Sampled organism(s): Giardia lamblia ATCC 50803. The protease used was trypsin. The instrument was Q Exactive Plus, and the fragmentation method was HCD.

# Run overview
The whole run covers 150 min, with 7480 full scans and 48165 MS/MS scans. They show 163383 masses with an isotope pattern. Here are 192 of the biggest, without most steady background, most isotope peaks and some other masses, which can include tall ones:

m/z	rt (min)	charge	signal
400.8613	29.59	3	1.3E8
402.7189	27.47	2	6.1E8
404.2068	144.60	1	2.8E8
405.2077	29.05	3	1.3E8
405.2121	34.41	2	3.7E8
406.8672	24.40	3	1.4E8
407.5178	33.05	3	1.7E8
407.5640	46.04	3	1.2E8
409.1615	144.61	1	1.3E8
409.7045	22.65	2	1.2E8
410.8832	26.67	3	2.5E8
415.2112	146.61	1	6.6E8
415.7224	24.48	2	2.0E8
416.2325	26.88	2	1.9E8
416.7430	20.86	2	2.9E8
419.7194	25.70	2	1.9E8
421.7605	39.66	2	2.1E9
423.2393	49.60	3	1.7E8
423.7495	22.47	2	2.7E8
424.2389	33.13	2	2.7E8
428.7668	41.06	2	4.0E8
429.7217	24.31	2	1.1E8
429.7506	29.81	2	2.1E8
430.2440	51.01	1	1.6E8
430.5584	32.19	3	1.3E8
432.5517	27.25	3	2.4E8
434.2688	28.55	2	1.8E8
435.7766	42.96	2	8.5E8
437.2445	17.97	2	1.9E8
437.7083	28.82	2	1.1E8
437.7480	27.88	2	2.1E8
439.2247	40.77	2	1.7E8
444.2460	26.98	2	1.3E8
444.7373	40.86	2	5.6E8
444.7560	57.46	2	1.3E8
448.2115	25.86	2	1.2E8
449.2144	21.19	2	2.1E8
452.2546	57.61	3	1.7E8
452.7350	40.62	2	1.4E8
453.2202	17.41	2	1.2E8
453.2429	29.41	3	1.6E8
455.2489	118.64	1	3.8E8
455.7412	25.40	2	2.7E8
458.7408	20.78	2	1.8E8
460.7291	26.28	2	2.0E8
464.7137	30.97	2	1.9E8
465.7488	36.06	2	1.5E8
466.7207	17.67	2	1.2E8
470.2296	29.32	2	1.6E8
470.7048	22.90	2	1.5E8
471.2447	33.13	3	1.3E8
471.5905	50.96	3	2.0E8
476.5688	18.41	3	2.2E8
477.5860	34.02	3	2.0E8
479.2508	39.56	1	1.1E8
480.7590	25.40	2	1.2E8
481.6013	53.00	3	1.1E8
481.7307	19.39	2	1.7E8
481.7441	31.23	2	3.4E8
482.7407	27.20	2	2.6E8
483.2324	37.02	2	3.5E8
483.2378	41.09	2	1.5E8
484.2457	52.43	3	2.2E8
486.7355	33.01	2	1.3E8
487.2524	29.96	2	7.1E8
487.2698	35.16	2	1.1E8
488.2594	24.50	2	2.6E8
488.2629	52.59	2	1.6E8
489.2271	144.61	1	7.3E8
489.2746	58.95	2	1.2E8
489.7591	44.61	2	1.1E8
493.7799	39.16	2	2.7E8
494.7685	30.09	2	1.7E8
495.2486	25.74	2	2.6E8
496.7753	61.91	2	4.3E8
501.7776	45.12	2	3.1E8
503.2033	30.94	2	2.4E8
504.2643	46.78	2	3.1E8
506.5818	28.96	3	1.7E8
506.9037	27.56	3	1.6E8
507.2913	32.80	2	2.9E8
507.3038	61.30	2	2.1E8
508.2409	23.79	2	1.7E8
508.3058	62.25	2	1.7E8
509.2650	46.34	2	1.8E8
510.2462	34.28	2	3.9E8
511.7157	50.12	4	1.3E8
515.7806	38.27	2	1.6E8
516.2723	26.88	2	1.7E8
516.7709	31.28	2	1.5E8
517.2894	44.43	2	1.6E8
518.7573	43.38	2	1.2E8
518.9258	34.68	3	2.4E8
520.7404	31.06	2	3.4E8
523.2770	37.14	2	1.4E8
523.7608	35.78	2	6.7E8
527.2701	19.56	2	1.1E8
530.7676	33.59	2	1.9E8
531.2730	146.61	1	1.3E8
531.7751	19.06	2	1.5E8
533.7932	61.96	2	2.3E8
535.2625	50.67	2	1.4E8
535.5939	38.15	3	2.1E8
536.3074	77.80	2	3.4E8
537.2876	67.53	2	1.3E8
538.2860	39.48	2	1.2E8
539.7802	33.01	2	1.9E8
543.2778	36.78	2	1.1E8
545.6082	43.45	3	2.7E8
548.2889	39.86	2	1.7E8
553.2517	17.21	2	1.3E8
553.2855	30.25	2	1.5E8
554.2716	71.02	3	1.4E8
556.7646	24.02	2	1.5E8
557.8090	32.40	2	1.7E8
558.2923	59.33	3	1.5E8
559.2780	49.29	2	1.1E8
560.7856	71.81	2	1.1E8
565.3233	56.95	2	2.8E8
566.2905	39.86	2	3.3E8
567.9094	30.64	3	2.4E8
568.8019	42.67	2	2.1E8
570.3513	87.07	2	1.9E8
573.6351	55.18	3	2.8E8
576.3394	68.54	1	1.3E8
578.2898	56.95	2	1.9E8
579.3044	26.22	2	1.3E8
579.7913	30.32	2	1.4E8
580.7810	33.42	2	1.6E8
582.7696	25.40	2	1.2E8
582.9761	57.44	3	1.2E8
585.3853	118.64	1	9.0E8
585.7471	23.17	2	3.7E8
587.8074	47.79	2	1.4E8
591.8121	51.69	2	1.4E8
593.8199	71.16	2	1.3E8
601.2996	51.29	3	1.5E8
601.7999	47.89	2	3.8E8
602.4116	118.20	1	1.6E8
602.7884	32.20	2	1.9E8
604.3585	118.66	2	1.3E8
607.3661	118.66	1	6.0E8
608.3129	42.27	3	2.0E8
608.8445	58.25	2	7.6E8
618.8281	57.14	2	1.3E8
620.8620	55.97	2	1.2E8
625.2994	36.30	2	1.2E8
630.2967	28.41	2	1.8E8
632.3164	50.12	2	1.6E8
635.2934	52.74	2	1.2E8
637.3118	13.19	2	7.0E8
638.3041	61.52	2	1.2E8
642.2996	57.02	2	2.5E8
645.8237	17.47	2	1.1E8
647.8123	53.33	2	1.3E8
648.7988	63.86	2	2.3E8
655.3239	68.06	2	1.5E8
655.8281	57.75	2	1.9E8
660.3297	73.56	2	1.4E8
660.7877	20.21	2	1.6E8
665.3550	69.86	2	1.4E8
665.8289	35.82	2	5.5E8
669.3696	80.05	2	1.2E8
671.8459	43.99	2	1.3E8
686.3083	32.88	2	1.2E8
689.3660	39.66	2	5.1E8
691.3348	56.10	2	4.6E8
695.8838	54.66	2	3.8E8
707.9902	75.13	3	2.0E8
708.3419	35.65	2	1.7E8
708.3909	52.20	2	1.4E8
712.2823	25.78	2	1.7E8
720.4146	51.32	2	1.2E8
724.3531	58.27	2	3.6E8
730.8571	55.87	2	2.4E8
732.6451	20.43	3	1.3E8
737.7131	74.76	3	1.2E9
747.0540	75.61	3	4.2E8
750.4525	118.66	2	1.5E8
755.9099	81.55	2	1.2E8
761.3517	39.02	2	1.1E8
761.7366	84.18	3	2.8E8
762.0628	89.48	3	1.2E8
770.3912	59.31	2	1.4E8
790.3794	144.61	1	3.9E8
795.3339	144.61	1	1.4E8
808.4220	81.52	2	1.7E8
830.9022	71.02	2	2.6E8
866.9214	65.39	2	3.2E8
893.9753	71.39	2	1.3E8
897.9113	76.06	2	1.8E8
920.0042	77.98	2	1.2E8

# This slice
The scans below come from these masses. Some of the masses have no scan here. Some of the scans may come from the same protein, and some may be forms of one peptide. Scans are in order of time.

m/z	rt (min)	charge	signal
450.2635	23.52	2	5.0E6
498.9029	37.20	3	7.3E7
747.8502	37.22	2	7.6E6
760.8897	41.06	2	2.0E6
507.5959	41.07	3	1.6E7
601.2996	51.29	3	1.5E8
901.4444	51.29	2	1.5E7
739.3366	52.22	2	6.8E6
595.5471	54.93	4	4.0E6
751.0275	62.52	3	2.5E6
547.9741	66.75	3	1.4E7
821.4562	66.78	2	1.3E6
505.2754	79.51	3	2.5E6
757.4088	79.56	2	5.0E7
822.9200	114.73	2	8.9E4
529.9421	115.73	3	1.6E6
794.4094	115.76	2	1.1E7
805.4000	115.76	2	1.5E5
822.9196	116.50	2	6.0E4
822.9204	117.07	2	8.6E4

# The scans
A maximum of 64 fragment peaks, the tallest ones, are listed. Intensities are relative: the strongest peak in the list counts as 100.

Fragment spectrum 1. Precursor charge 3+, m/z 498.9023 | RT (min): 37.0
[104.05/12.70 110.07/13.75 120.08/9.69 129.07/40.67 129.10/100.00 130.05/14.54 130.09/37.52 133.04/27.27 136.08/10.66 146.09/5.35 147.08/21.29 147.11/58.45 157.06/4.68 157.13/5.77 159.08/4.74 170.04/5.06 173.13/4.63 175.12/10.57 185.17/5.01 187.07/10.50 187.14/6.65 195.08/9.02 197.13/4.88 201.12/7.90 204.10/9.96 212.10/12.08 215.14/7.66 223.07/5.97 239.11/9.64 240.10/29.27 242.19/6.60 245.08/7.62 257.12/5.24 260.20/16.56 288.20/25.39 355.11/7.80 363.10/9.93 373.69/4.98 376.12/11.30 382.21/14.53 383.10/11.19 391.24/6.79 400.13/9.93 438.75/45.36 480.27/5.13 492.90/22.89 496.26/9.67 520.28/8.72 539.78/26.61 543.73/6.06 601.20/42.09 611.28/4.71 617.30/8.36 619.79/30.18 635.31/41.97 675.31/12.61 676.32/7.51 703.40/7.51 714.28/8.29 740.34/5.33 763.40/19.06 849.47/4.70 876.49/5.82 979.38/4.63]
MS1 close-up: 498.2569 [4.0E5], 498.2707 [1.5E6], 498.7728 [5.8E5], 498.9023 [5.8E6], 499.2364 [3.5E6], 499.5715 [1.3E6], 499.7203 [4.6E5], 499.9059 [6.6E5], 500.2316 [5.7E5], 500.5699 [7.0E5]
Peak identities: y1 +K at 147.11, y2 +I at 260.20, y3 +M at 391.24, y4 +E at 520.28, y5 +D at 635.31, y6 +K at 763.40, y6++ at 382.21, y7 +L at 876.49, y7++ at 438.75, y8++ +D at 496.26, y9++ +S at 539.78, y10++ +C[Carbamidomethyl] at 619.79, b2 +QQ at 257.12, y1-H2O at 129.10, y1-NH3 at 130.09, y2-H2O at 242.19, y5-H2O at 617.30, y6-NH3++ at 373.69, y10-NH3++ at 611.28, y11-NH3++ at 675.31, b2-H2O at 239.11, b2-NH3 at 240.10, b3-NH3 at 400.13, b5-H2O at 601.20, b6-H2O at 714.28, b9-H2O++ at 543.73, prec-H2O+++ at 492.90, int DE at 245.08, int C[Carbamidomethyl]SD at 363.10, int DEM at 376.12, imm(M) at 104.05, imm(C(cam)) at 133.04
Hits:
- QQC[Carbamidomethyl]SDLKDEMIK (near certain, 99%)
Source protein: Axoneme-associated protein GASP-180 (GL50803_0061565, A0A644EY22)

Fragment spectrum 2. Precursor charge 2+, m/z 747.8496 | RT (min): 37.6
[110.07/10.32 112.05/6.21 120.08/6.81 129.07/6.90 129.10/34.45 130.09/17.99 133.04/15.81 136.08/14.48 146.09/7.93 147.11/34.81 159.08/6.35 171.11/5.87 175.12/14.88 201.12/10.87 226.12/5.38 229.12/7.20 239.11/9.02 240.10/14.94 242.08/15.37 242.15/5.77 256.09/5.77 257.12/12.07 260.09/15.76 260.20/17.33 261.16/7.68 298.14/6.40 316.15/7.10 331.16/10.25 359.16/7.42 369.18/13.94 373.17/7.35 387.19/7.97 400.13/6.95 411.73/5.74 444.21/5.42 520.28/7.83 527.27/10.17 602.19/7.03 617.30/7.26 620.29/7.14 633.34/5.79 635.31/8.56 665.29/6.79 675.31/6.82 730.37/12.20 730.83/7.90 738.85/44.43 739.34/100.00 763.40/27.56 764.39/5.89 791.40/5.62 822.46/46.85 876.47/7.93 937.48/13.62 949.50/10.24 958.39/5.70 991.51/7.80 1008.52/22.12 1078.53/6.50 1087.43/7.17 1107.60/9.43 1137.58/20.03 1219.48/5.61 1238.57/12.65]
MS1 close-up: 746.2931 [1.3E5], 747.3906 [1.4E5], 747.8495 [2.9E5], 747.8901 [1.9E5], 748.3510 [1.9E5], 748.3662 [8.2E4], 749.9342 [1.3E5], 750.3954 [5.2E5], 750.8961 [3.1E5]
Same neutral mass as scan 1, at another charge. Shared peaks include scan 1's b2, y1, y2, y4, y5, y6 and y7.
Peak identities: y1 +K at 147.11, y2 +I at 260.20, y4 +EM at 520.28, y5 +D at 635.31, y6 +K at 763.40, y7 +L at 876.47, y8 +D at 991.51, y9 +S at 1078.53, y10 +C[Carbamidomethyl] at 1238.57, b2 +QQ at 257.12, y1-H2O at 129.10, y1-NH3 at 130.09, y5-H2O at 617.30, y11-NH3++ at 675.31, b2-H2O at 239.11, b2-NH3 at 240.10, b3-NH3 at 400.13, b5-NH3 at 602.19, b8-NH3 at 958.39, b9-NH3 at 1087.43, prec-H2O++ at 738.85, prec-NH3++ at 739.34, int DL-CO at 201.12, int DL at 229.12, int SDL-H2O at 298.14, int SDL at 316.15, int KDE at 373.17, imm(C(cam)) at 133.04
Hits:
- QQC[Carbamidomethyl]SDLKDEMIK (near certain, 99%)
Source protein: Axoneme-associated protein GASP-180 (GL50803_0061565, A0A644EY22)

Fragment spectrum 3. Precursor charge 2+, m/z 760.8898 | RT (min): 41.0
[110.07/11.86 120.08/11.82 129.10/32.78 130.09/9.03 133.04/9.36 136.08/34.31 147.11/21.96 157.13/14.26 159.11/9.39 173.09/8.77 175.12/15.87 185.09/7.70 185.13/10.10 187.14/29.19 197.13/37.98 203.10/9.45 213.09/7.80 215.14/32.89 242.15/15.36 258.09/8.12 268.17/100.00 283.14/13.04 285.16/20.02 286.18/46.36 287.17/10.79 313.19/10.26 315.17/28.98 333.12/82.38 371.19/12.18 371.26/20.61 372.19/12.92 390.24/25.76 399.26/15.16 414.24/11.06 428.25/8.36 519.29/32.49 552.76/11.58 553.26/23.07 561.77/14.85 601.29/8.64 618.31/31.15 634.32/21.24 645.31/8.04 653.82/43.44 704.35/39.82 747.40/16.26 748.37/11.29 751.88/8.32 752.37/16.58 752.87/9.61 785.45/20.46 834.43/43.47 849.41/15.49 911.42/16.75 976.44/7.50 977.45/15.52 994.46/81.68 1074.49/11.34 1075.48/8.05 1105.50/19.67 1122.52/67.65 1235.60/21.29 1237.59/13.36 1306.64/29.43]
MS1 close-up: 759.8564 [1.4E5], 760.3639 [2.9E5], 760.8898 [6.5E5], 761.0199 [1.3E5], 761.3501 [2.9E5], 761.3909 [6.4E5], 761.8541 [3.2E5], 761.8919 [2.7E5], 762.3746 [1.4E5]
Peak identities: y1 +K at 147.11, y3 +SR at 390.24, y4 +E at 519.29, y5 +D at 634.32, y6 +L at 747.40, y7 +S at 834.43, y8 +C[Carbamidomethyl] at 994.46, y9 +Q at 1122.52, y9++ at 561.77, y10 +L at 1235.60, y10++ at 618.31, y11 +A at 1306.64, y11++ at 653.82, y12++ +T at 704.35, b2 +IT at 215.14, b3 +A at 286.18, b4 +L at 399.26, y1-H2O at 129.10, y1-NH3 at 130.09, y9-NH3 at 1105.50, y9-H2O++ at 552.76, y9-NH3++ at 553.26, y11-NH3++ at 645.31, b2-H2O at 197.13, b3-H2O at 268.17, a2 at 187.14, a4 at 371.26, prec-NH3++ at 752.37, int AL-CO at 157.13, int TA at 173.09, int AL at 185.13, int LQ at 242.15, int ALQ at 313.19, int TALQ at 414.24, imm(C(cam)) at 133.04
Hits:
- ITALQC[Carbamidomethyl]SLDESRK (near certain, 99%)
Source protein: Axoneme-associated protein GASP-180 (GL50803_0061565, A0A644EY22)

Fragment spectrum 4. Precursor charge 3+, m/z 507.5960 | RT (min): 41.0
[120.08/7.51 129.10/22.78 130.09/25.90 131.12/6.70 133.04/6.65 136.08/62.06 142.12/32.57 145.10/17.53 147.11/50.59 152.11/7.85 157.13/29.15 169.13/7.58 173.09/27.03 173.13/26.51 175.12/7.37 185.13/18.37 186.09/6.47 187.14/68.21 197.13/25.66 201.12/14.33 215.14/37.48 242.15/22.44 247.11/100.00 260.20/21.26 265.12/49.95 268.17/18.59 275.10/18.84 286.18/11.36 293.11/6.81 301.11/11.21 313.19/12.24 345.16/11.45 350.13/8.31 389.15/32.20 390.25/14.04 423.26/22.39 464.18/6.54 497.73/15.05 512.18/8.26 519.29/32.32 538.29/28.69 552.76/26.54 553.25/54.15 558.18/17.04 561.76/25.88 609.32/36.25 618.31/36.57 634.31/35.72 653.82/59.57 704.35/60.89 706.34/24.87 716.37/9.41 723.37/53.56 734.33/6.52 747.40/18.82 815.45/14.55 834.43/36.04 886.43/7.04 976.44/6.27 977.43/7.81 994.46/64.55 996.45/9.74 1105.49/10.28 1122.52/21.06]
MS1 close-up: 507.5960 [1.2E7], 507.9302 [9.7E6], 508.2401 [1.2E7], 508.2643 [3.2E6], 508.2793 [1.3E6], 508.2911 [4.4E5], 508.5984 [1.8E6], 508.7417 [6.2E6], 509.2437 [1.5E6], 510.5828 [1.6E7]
Same neutral mass as scan 3, in a different charge state and at about the same time. Recurring here: scan 3's y6, y7, y8, y9, y9++, y10++, y11++ and y12++.
Peak identities: y1 +K at 147.11, y3 +SR at 390.25, y4 +E at 519.29, y5 +D at 634.31, y6 +L at 747.40, y7 +S at 834.43, y8 +C[Carbamidomethyl] at 994.46, y8++ at 497.73, y9 +Q at 1122.52, y9++ at 561.76, y10++ +L at 618.31, y11++ +A at 653.82, y12++ +T at 704.35, b2 +IT at 215.14, b3 +A at 286.18, y1-H2O at 129.10, y1-NH3 at 130.09, y8-NH3 at 977.43, y9-NH3 at 1105.49, y9-H2O++ at 552.76, y9-NH3++ at 553.25, b2-H2O at 197.13, b3-H2O at 268.17, a2 at 187.14, int TA-CO at 145.10, int AL-CO at 157.13, int TA at 173.09, int SL-CO at 173.13, int AL at 185.13, int SL at 201.12, int LQ at 242.15, int ALQ at 313.19, imm(C(cam)) at 133.04
Hits:
- ITALQC[Carbamidomethyl]SLDESRK (near certain, 99%)
Source protein: Axoneme-associated protein GASP-180 (GL50803_0061565, A0A644EY22)
Another precursor seems to contribute: EYNADYLK (2+, m/z 508.24): y2 at 260.20, b2 at 293.11, y3 at 423.26, y4 at 538.29, y5 at 609.32, y6 at 723.37, y7 at 886.43

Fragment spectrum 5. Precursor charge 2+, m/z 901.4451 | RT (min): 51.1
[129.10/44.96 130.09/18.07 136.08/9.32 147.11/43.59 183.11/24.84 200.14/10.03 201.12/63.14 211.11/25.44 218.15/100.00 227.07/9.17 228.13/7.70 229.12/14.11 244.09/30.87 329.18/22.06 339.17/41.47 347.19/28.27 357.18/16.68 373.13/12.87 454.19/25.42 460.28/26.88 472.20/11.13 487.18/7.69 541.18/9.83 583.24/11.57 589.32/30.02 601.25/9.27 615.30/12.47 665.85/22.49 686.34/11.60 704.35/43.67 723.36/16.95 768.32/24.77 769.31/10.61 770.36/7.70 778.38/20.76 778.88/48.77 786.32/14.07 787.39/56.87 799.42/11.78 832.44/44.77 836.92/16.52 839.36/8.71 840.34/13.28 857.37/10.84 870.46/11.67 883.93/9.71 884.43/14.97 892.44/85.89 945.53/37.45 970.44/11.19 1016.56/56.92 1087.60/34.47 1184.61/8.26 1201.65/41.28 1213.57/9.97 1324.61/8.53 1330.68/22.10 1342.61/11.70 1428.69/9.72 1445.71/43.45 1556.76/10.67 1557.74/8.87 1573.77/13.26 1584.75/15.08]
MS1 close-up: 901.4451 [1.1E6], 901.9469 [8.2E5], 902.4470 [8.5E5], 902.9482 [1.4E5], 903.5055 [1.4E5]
Peak identities: y1 +K at 147.11, y2 +A at 218.15, y3 +E at 347.19, y4 +L at 460.28, y5 +E at 589.32, y6 +D at 704.35, y7 +K at 832.44, y8 +L at 945.53, y9 +A at 1016.56, y10 +A at 1087.60, y11 +N at 1201.65, y12 +E at 1330.68, y12++ at 665.85, y13 +D at 1445.71, y13++ at 723.36, y14 +Q at 1573.77, y14++ at 787.39, y15++ +V at 836.92, b2 +EV at 229.12, b3 +Q at 357.18, b4 +D at 472.20, b5 +E at 601.25, b7 +NA at 786.32, b8 +A at 857.37, b9 +L at 970.44, b11 +KD at 1213.57, b12 +E at 1342.61, b14 +LE at 1584.75, y1-H2O at 129.10, y1-NH3 at 130.09, y2-H2O at 200.14, y6-H2O at 686.34, y11-NH3 at 1184.61, y13-NH3 at 1428.69, y14-NH3 at 1556.76, y14-H2O++ at 778.38, y14-NH3++ at 778.88, b2-H2O at 211.11, b3-H2O at 339.17, b4-H2O at 454.19, b5-H2O at 583.24, b7-H2O at 768.32, b7-NH3 at 769.31, b8-H2O at 839.36, b8-NH3 at 840.34, b12-H2O at 1324.61, a2 at 201.12, a3 at 329.18, prec-H2O++ at 892.44, int VQ at 228.13, int QD at 244.09, int QDE at 373.13
Hits:
- EVQDENAALKDELEAK (near certain, 99%)
Source protein: Axoneme-associated protein GASP-180 (GL50803_0061565, A0A644EY22)

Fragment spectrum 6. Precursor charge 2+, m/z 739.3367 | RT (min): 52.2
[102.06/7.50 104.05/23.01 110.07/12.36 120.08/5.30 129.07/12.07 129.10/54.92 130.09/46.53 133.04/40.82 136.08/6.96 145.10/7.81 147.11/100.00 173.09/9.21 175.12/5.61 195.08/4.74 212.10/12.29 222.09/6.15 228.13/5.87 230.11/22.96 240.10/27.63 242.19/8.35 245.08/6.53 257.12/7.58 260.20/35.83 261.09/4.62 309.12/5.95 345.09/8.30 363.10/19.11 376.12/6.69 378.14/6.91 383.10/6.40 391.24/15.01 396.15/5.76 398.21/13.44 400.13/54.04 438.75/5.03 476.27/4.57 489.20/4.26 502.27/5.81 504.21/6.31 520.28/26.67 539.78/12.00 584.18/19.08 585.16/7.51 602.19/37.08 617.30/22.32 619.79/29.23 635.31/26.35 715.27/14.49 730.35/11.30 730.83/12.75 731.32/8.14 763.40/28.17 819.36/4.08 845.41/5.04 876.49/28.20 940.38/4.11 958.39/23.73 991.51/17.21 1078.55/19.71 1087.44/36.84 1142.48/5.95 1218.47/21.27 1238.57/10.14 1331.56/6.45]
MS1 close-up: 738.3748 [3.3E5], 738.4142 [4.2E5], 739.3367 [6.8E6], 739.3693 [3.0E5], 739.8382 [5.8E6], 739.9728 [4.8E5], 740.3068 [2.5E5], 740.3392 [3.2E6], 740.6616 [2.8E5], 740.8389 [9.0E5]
Compared with scan 2, the neutral mass is about 17.03 Da lighter. The peaks in common include scan 2's y2, y4, y5, y6, y7, y8, y9 and y10. Moved by the same mass: that scan's b2 to 240.10.
Peak identities: y1 +K at 147.11, y2 +I at 260.20, y3 +M at 391.24, y4 +E at 520.28, y5 +D at 635.31, y6 +K at 763.40, y7 +L at 876.49, y7++ at 438.75, y8 +D at 991.51, y9 +S at 1078.55, y9++ at 539.78, y10 +C[Carbamidomethyl] at 1238.57, y10++ at 619.79, b2 +[Gln->pyro-Glu]-QQ at 240.10, b3 +C[Carbamidomethyl] at 400.13, b5 +SD at 602.19, b6 +L at 715.27, b8 +KD at 958.39, b9 +E at 1087.44, b10 +M at 1218.47, b11 +I at 1331.56, y1-H2O at 129.10, y1-NH3 at 130.09, y2-H2O at 242.19, y4-H2O at 502.27, y5-H2O at 617.30, b2-H2O at 222.09, b3-NH3 at 383.10, b5-H2O at 584.18, b5-NH3 at 585.16, b8-H2O at 940.38, a2 at 212.10, prec-NH3++ at 730.83, int DE at 245.08, int EM at 261.09, int C[Carbamidomethyl]SD-H2O at 345.09, int C[Carbamidomethyl]SD at 363.10, int DEM at 376.12, int DEMI at 489.20, int KDEM at 504.21, imm(E) at 102.06, imm(M) at 104.05, imm(C(cam)) at 133.04
Hits:
- [Gln->pyro-Glu]-QQC[Carbamidomethyl]SDLKDEMIK (near certain, 99%)
Source protein: Axoneme-associated protein GASP-180 (GL50803_0061565, A0A644EY22)

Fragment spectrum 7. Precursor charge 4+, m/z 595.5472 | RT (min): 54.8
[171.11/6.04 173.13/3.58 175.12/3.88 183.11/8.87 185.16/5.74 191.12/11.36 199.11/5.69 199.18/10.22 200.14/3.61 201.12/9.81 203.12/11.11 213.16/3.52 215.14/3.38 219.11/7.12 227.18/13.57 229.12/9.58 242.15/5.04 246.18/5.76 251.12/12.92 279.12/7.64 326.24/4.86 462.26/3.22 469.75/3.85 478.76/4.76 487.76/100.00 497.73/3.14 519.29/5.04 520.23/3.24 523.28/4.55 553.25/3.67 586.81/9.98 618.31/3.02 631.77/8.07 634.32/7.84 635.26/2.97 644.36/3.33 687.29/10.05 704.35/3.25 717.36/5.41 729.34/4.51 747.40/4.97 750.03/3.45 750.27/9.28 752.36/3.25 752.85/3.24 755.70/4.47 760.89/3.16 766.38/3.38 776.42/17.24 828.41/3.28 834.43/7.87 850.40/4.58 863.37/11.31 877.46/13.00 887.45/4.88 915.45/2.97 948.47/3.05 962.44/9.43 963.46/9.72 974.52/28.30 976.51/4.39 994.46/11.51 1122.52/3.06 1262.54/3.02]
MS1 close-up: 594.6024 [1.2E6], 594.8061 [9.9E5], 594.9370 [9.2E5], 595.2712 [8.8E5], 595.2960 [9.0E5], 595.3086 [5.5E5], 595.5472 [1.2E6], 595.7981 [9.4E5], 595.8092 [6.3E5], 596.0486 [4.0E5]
Peak identities: y4 at 519.29, y5 +D at 634.32, y6 +L at 747.40, y7 +S at 834.43, y8 +C[Carbamidomethyl] at 994.46, y8++ at 497.73, y9 +Q at 1122.52, y10++ +L at 618.31, y12++ +TA at 704.35, y13++ +I at 760.89, y19+++ at 717.36, y20+++ +D at 755.70, b2 +LD at 229.12, y9-NH3++ at 553.25, a2 at 201.12
Hits:
- LDSANNDKITALQC[Carbamidomethyl]SLDESRK via the M+1 peak (near certain, 99%)
Source protein: Axoneme-associated protein GASP-180 (GL50803_0061565, A0A644EY22)

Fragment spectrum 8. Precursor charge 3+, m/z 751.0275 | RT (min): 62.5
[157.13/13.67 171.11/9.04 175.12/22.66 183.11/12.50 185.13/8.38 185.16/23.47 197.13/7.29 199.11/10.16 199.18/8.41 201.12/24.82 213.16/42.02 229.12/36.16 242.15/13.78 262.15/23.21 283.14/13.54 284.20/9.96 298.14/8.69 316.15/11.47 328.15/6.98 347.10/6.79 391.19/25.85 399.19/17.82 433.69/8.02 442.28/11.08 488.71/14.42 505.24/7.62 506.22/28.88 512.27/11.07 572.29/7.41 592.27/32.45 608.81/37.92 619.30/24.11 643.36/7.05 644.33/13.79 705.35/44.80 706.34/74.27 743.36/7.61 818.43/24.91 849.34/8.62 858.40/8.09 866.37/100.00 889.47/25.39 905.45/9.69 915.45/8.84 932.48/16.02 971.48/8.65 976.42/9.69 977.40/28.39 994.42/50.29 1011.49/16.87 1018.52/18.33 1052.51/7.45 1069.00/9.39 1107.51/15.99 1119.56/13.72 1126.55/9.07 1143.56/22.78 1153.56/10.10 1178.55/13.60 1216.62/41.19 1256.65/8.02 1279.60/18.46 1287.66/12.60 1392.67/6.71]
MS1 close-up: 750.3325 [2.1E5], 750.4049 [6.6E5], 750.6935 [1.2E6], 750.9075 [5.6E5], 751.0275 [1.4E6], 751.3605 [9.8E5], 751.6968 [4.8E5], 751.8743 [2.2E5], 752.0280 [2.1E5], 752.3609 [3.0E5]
Peak identities: y1 +R at 175.12, y2 +S at 262.15, y3 +E at 391.19, y4 +D at 506.22, y5 +L at 619.30, y6 +S at 706.34, y7 +C[Carbamidomethyl] at 866.37, y7++ at 433.69, y8 +Q at 994.42, y9 +L at 1107.51, y10 +A at 1178.55, y11 +T at 1279.60, y12 +I at 1392.67, y18++ at 1011.49, y19++ +D at 1069.00, b2 +LD at 229.12, b3 +S at 316.15, b8 at 858.40, b9 +I at 971.48, b11 +TA at 1143.56, b11++ at 572.29, b12 +L at 1256.65, y7-NH3 at 849.34, y8-H2O at 976.42, y8-NH3 at 977.40, y8-H2O++ at 488.71, b3-H2O at 298.14, b11-NH3 at 1126.55, a2 at 201.12, int AL-CO at 157.13, int AL at 185.13, int LQ at 242.15
Hits:
- LDSANNDKITALQC[Carbamidomethyl]SLDESR via the M+1 peak (near certain, 99%)
Source protein: Axoneme-associated protein GASP-180 (GL50803_0061565, A0A644EY22)

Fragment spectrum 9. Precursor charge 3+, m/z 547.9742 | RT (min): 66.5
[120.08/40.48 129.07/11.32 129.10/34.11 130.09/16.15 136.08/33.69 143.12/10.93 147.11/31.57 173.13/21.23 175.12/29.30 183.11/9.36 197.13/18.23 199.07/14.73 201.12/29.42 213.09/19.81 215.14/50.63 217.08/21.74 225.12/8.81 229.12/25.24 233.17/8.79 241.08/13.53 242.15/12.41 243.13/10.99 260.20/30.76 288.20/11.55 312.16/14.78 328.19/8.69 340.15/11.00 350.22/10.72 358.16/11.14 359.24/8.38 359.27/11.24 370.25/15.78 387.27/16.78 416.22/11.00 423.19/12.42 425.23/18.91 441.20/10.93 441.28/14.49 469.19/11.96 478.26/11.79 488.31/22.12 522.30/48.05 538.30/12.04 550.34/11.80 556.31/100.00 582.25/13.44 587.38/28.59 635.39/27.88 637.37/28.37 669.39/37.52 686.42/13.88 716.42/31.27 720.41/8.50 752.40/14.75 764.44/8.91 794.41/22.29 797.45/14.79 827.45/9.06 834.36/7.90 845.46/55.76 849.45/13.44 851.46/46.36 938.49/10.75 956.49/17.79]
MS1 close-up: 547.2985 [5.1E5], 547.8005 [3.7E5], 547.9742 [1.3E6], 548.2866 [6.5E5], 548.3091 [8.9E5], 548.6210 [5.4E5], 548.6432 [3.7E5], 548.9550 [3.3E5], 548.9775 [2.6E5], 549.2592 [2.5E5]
Peak identities: y1 +K at 147.11, y2 +L at 260.20, y3 +V at 359.27, y4 +E at 488.31, y5 +V at 587.38, y6 +E at 716.42, y7 +E at 845.46, b3 +KQI at 370.25, b4 +A at 441.28, b5 +D at 556.31, b6 +L at 669.39, b7 +Q at 797.45, y1-H2O at 129.10, y1-NH3 at 130.09, y7-H2O at 827.45, y8-NH3 at 956.49, y8-H2O++ at 478.26, b2-H2O++ at 120.08, b5-H2O at 538.30, int VEV at 328.19, int EEV-H2O at 340.15, int EEV at 358.16
Hits:
- KQIADLQEEVEVLK (near certain, 99%)
Source protein: Axoneme-associated protein GASP-180 (GL50803_0061565, A0A644EY22)
Another precursor seems to contribute: ELSEIYALR (2+, m/z 547.30): y1 at 175.12, b2 at 243.13, y2 at 288.20, y4 at 522.30, y5 at 635.39, y6 at 764.44, y7 at 851.46

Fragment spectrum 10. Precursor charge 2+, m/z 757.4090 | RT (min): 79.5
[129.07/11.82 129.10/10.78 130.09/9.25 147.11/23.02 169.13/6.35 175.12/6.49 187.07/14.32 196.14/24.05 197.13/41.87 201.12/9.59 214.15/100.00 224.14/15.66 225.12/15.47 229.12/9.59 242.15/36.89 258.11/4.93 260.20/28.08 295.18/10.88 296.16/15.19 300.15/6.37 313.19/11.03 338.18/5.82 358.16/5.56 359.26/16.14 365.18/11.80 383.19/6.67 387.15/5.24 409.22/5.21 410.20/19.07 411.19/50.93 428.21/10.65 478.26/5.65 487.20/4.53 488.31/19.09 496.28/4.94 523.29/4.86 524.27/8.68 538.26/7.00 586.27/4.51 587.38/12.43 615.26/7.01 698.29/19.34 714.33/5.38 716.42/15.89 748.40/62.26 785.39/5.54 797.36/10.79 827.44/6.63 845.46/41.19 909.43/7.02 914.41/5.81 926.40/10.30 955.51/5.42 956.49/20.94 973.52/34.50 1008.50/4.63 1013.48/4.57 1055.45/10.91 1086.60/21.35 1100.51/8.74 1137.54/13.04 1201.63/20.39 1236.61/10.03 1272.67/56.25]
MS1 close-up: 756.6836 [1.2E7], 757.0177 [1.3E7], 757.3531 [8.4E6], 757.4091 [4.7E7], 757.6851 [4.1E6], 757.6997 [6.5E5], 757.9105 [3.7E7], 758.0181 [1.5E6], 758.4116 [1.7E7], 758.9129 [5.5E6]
Relative to scan 9, this peptide measures about 128.10 Da lighter. Recurring here: that scan's y1, y2, y3, y4, y5, y6 and y7. Shifted by that mass: scan 9's b3 to 242.15 (b2 here), b4 to 313.19 (b3 here), b5 to 428.21 (b4 here).
Peak identities: y1 +K at 147.11, y2 +L at 260.20, y3 +V at 359.26, y4 +E at 488.31, y5 +V at 587.38, y6 +E at 716.42, y7 +E at 845.46, y8 +Q at 973.52, y9 +L at 1086.60, y10 +D at 1201.63, y11 +A at 1272.67, b2 +QI at 242.15, b3 +A at 313.19, b4 +D at 428.21, y1-H2O at 129.10, y1-NH3 at 130.09, y8-H2O at 955.51, y8-NH3 at 956.49, y8-H2O++ at 478.26, b2-H2O at 224.14, b2-NH3 at 225.12, b3-H2O at 295.18, b3-NH3 at 296.16, b4-H2O at 410.20, b4-NH3 at 411.19, b5-H2O at 523.29, b5-NH3 at 524.27, b8-H2O at 909.43, b9-H2O at 1008.50, b10-H2O at 1137.54, b11-H2O at 1236.61, a2 at 214.15, prec-H2O++ at 748.40, int AD at 187.07, int DL-CO at 201.12, int DL at 229.12, int QE at 258.11, int IAD at 300.15, int EEV at 358.16, int QEE at 387.15, int EEVE at 487.20
Hits:
- QIADLQEEVEVLK (near certain, 99%)
Source protein: Axoneme-associated protein GASP-180 (GL50803_0061565, A0A644EY22)

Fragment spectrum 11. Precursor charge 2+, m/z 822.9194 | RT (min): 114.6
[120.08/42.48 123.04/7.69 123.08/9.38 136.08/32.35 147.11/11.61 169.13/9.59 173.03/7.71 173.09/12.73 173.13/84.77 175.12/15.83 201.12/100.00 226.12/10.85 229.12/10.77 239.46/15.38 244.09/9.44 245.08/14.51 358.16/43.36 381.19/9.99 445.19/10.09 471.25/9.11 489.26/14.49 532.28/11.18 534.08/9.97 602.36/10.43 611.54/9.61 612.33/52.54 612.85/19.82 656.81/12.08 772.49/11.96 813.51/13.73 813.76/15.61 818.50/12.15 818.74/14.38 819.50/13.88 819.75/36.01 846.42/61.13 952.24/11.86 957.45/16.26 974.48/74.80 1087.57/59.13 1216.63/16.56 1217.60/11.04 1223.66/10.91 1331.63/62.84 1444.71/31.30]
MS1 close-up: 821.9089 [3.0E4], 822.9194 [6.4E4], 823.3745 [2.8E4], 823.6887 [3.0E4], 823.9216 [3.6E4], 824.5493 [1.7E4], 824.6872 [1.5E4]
Peak identities: y1 +K at 147.11, y4 +D[Carbamidomethyl]GL at 489.26, y5 +I at 602.36, y7 +DE at 846.42, y8 +Q at 974.48, y9 +L at 1087.57, y10 +E at 1216.63, y11 +D at 1331.63, y12 +I at 1444.71, b2 +SL at 201.12, y8-NH3 at 957.45, a2 at 173.13, int ID at 229.12, int DE at 245.08, int IDE at 358.16, int LIDE at 471.25
Hits:
- SLIDELQDEID[Carbamidomethyl]GLK (likely, 70%)
Source protein: Axoneme-associated protein GASP-180 (GL50803_0061565, A0A644EY22), if the peptide is right

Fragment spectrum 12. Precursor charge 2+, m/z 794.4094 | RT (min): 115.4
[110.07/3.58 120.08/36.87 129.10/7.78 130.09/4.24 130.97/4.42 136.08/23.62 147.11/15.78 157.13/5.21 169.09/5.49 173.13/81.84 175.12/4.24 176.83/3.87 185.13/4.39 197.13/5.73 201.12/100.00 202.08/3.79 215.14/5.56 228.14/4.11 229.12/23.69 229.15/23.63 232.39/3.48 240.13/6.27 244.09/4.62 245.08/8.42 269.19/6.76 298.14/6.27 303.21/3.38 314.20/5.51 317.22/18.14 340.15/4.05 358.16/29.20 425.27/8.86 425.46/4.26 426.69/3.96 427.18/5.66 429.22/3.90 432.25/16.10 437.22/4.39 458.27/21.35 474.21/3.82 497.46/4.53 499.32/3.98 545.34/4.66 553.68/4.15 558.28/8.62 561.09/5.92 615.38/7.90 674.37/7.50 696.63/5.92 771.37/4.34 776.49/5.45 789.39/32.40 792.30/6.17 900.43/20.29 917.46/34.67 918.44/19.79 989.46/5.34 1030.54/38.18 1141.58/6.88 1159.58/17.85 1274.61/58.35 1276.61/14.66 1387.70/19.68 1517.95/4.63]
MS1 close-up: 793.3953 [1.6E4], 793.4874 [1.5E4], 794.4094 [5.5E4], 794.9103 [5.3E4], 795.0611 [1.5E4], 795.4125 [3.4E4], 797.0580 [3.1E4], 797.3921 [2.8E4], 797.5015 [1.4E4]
Peak identities: y1 +K at 147.11, y3 +GL at 317.22, y4 +D at 432.25, y5 +I at 545.34, y6 +E at 674.37, y7 +D at 789.39, y8 +Q at 917.46, y9 +L at 1030.54, y10 +E at 1159.58, y11 +D at 1274.61, y12 +I at 1387.70, b2 +SL at 201.12, b3 +I at 314.20, b5 +DE at 558.28, y1-H2O at 129.10, y1-NH3 at 130.09, y8-NH3 at 900.43, y10-H2O at 1141.58, a2 at 173.13, int ID at 229.12, int QD at 244.09, int DE at 245.08, int IDE-H2O at 340.15, int IDE at 358.16
Hits:
- SLIDELQDEIDGLK (near certain, 99%)
Source protein: Axoneme-associated protein GASP-180 (GL50803_0061565, A0A644EY22)

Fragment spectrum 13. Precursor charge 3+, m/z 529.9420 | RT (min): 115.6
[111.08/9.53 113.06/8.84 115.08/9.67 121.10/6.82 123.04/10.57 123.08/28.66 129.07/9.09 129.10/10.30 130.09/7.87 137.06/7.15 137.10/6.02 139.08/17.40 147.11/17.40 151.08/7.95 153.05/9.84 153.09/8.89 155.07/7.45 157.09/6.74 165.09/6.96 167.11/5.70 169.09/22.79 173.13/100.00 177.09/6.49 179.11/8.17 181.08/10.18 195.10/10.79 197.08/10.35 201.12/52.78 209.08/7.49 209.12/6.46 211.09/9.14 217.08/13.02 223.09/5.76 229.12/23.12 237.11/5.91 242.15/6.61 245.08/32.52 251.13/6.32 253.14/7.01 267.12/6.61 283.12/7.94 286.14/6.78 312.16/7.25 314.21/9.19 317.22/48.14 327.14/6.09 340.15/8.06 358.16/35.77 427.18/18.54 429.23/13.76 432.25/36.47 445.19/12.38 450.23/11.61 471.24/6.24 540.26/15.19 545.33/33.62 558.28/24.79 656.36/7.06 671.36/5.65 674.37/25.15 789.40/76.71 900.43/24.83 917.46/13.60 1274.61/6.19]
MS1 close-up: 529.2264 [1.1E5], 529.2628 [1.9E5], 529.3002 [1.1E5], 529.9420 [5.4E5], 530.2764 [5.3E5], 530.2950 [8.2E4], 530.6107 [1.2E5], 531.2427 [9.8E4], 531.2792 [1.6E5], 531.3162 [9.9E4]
The same neutral mass as scan 12, in a different charge state and at about the same time. Shared peaks include that scan's y1, y3, y4, y5, y6, y7, y8 and y11.
Peak identities: y1 +K at 147.11, y3 +GL at 317.22, y4 +D at 432.25, y5 +I at 545.33, y6 +E at 674.37, y7 +D at 789.40, y8 +Q at 917.46, y11 +DEL at 1274.61, b2 +SL at 201.12, b3 +I at 314.21, b4 +D at 429.23, b5 +E at 558.28, b6 +L at 671.36, y1-H2O at 129.10, y1-NH3 at 130.09, y6-H2O at 656.36, y8-NH3 at 900.43, y8-H2O++ at 450.23, b5-H2O at 540.26, a2 at 173.13, int DE-CO at 217.08, int ID at 229.12, int LQ at 242.15, int DE at 245.08, int IDG at 286.14, int IDE-H2O at 340.15, int IDE at 358.16, int LIDE at 471.24
Hits:
- SLIDELQDEIDGLK (near certain, 99%)
Source protein: Axoneme-associated protein GASP-180 (GL50803_0061565, A0A644EY22)

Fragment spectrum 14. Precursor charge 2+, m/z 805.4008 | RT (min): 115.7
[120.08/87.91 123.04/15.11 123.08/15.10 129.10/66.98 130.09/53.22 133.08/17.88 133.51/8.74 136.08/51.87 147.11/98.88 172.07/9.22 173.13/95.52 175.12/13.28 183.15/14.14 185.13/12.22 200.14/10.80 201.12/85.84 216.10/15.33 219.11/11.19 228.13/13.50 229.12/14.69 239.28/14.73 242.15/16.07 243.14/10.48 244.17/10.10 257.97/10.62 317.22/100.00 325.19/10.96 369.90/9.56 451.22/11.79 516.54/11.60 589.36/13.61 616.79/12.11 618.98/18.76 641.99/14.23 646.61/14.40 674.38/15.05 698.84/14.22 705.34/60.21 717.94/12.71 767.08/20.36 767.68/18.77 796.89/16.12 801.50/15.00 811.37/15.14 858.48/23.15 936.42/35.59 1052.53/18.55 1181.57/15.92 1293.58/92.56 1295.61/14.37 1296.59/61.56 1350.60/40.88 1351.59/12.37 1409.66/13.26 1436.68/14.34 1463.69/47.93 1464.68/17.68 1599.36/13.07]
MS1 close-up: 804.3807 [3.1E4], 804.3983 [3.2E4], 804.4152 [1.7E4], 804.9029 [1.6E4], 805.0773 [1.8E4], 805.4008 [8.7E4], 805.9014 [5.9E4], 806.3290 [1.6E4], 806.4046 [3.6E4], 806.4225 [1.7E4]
Relative to scan 12, the neutral mass is about 21.98 Da heavier. Recurring here: scan 12's b2, y1, y3 and y6. Moved by the same mass: scan 12's y7 to 811.37, y9 to 1052.53, y10 to 1181.57, y11 to 1296.59, y12 to 1409.66.
Peak identities: y1 +K at 147.11, y3 +GL at 317.22, y6 +EID at 674.38, y7 +D[Cation:Na] at 811.37, y9 +LQ at 1052.53, y10 +E at 1181.57, y11 +D at 1296.59, y12 +I at 1409.66, y12++ at 705.34, b2 +SL at 201.12, b8 at 936.42, b11 +EID at 1293.58, b12 +G at 1350.60, b13 +L at 1463.69, y1-H2O at 129.10, y1-NH3 at 130.09, a2 at 173.13, prec-NH3++ at 796.89, int ID at 229.12, int LQ at 242.15, int EL at 243.14
Hits:
- SLIDELQDEIDGLK and a sodium ion in place of a proton (+21.982 Da), position not fixed by the fragments (very likely, 90%)
Source protein: Axoneme-associated protein GASP-180 (GL50803_0061565, A0A644EY22)

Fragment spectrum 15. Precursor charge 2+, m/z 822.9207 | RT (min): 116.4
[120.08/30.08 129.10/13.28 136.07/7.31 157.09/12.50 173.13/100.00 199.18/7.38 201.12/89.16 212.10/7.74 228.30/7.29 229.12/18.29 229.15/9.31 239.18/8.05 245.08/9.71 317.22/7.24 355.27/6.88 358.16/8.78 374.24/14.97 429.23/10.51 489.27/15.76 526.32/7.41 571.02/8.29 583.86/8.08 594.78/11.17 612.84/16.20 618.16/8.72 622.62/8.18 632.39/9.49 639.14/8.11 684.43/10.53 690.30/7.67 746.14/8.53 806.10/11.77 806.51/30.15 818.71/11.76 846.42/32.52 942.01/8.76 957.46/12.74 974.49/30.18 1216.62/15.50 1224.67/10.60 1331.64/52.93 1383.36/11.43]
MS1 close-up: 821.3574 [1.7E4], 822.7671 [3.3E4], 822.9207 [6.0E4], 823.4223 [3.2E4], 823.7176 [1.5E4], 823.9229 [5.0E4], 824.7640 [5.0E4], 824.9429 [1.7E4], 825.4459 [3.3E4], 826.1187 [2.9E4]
Peak identities: y3 +GLK at 317.22, y4 +D[Carbamidomethyl] at 489.27, y7 +DEI at 846.42, y8 +Q at 974.49, y10 +EL at 1216.62, y11 +D at 1331.64, b2 +SL at 201.12, b4 +ID at 429.23, y1-H2O at 129.10, y8-NH3 at 957.46, a2 at 173.13, int ID at 229.12, int DE at 245.08, int IDE at 358.16
Hits:
- SLIDELQDEID[Carbamidomethyl]GLK (toss-up, 45%)
Source protein: Axoneme-associated protein GASP-180 (GL50803_0061565, A0A644EY22), if the peptide is right

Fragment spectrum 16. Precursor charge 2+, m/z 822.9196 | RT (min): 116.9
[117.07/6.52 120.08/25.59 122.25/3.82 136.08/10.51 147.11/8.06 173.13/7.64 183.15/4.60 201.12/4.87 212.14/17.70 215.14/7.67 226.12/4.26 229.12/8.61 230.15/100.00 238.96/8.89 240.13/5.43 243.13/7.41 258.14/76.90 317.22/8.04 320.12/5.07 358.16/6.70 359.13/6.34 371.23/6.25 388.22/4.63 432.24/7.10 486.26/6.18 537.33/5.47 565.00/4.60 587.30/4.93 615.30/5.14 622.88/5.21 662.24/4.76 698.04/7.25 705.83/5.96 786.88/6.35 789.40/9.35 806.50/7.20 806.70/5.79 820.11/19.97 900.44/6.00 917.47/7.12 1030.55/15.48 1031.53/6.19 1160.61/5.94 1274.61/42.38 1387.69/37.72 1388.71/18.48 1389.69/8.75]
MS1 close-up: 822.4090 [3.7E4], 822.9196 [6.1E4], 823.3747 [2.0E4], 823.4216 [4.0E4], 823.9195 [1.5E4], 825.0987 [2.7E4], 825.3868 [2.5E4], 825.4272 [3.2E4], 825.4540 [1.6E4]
Relative to scan 12, the neutral mass is about 57.02 Da heavier. Shared peaks include scan 12's y1, y3, y4, y7, y8, y9, y11 and y12. Shifted by that mass: that scan's b2 to 258.14, b3 to 371.23, b5 to 615.30.
Peak identities: y1 +K at 147.11, y3 +GL at 317.22, y4 +D at 432.24, y7 +DEI at 789.40, y8 +Q at 917.47, y9 +L at 1030.55, y11 +DE at 1274.61, y12 +I at 1387.69, b2 +[Carbamidomethyl]-SL at 258.14, b3 +I at 371.23, b4 +D at 486.26, b5 +E at 615.30, y8-NH3 at 900.44, b2-H2O at 240.13, a1 at 117.07, a2 at 230.15, a5 at 587.30, int ID-CO at 201.12, int EL-CO at 215.14, int ID at 229.12, int EL at 243.13, int IDE at 358.16
Hits:
- [Carbamidomethyl]-SLIDELQDEIDGLK (toss-up, 60%)
Source protein: Axoneme-associated protein GASP-180 (GL50803_0061565, A0A644EY22), if the peptide is right

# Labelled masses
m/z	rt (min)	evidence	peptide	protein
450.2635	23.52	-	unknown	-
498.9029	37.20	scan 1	QQC[Carbamidomethyl]SDLKDEMIK	Axoneme-associated protein GASP-180 (A0A644EY22)
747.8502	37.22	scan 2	QQC[Carbamidomethyl]SDLKDEMIK	Axoneme-associated protein GASP-180 (A0A644EY22)
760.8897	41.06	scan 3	ITALQC[Carbamidomethyl]SLDESRK	Axoneme-associated protein GASP-180 (A0A644EY22)
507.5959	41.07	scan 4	ITALQC[Carbamidomethyl]SLDESRK	Axoneme-associated protein GASP-180 (A0A644EY22)
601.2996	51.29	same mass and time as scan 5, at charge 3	EVQDENAALKDELEAK	Axoneme-associated protein GASP-180 (A0A644EY22)
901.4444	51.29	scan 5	EVQDENAALKDELEAK	Axoneme-associated protein GASP-180 (A0A644EY22)
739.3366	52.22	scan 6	[Gln->pyro-Glu]-QQC[Carbamidomethyl]SDLKDEMIK	Axoneme-associated protein GASP-180 (A0A644EY22)
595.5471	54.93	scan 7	LDSANNDKITALQC[Carbamidomethyl]SLDESRK via the M+1 peak	Axoneme-associated protein GASP-180 (A0A644EY22)
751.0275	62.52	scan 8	LDSANNDKITALQC[Carbamidomethyl]SLDESR via the M+1 peak	Axoneme-associated protein GASP-180 (A0A644EY22)
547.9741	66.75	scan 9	KQIADLQEEVEVLK	Axoneme-associated protein GASP-180 (A0A644EY22)
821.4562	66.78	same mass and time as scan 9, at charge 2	KQIADLQEEVEVLK	Axoneme-associated protein GASP-180 (A0A644EY22)
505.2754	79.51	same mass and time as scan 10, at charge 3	QIADLQEEVEVLK	Axoneme-associated protein GASP-180 (A0A644EY22)
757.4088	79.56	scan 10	QIADLQEEVEVLK	Axoneme-associated protein GASP-180 (A0A644EY22)
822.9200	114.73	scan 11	SLIDELQDEID[Carbamidomethyl]GLK (uncertain)	Axoneme-associated protein GASP-180 (A0A644EY22), if the peptide is right
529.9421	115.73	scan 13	SLIDELQDEIDGLK	Axoneme-associated protein GASP-180 (A0A644EY22)
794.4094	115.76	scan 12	SLIDELQDEIDGLK	Axoneme-associated protein GASP-180 (A0A644EY22)
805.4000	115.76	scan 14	SLIDELQDEIDGLK + a sodium ion in place of a proton (+21.982 Da) (site open)	Axoneme-associated protein GASP-180 (A0A644EY22)
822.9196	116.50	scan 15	SLIDELQDEID[Carbamidomethyl]GLK (only a guess)	Axoneme-associated protein GASP-180 (A0A644EY22), if the peptide is right
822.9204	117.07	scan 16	[Carbamidomethyl]-SLIDELQDEIDGLK (uncertain)	Axoneme-associated protein GASP-180 (A0A644EY22), if the peptide is right

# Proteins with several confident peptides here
- Scans 1, 2, 3, 4, 5, 6, 7, 8, 9, 10, 12, 13 and 14: 8 peptides of Axoneme-associated protein GASP-180 (GL50803_0061565, A0A644EY22). These scans cover residues 1406-1421 and 1423-1482 of its 1627 residues. Scans 11, 15 and 16 may belong here too.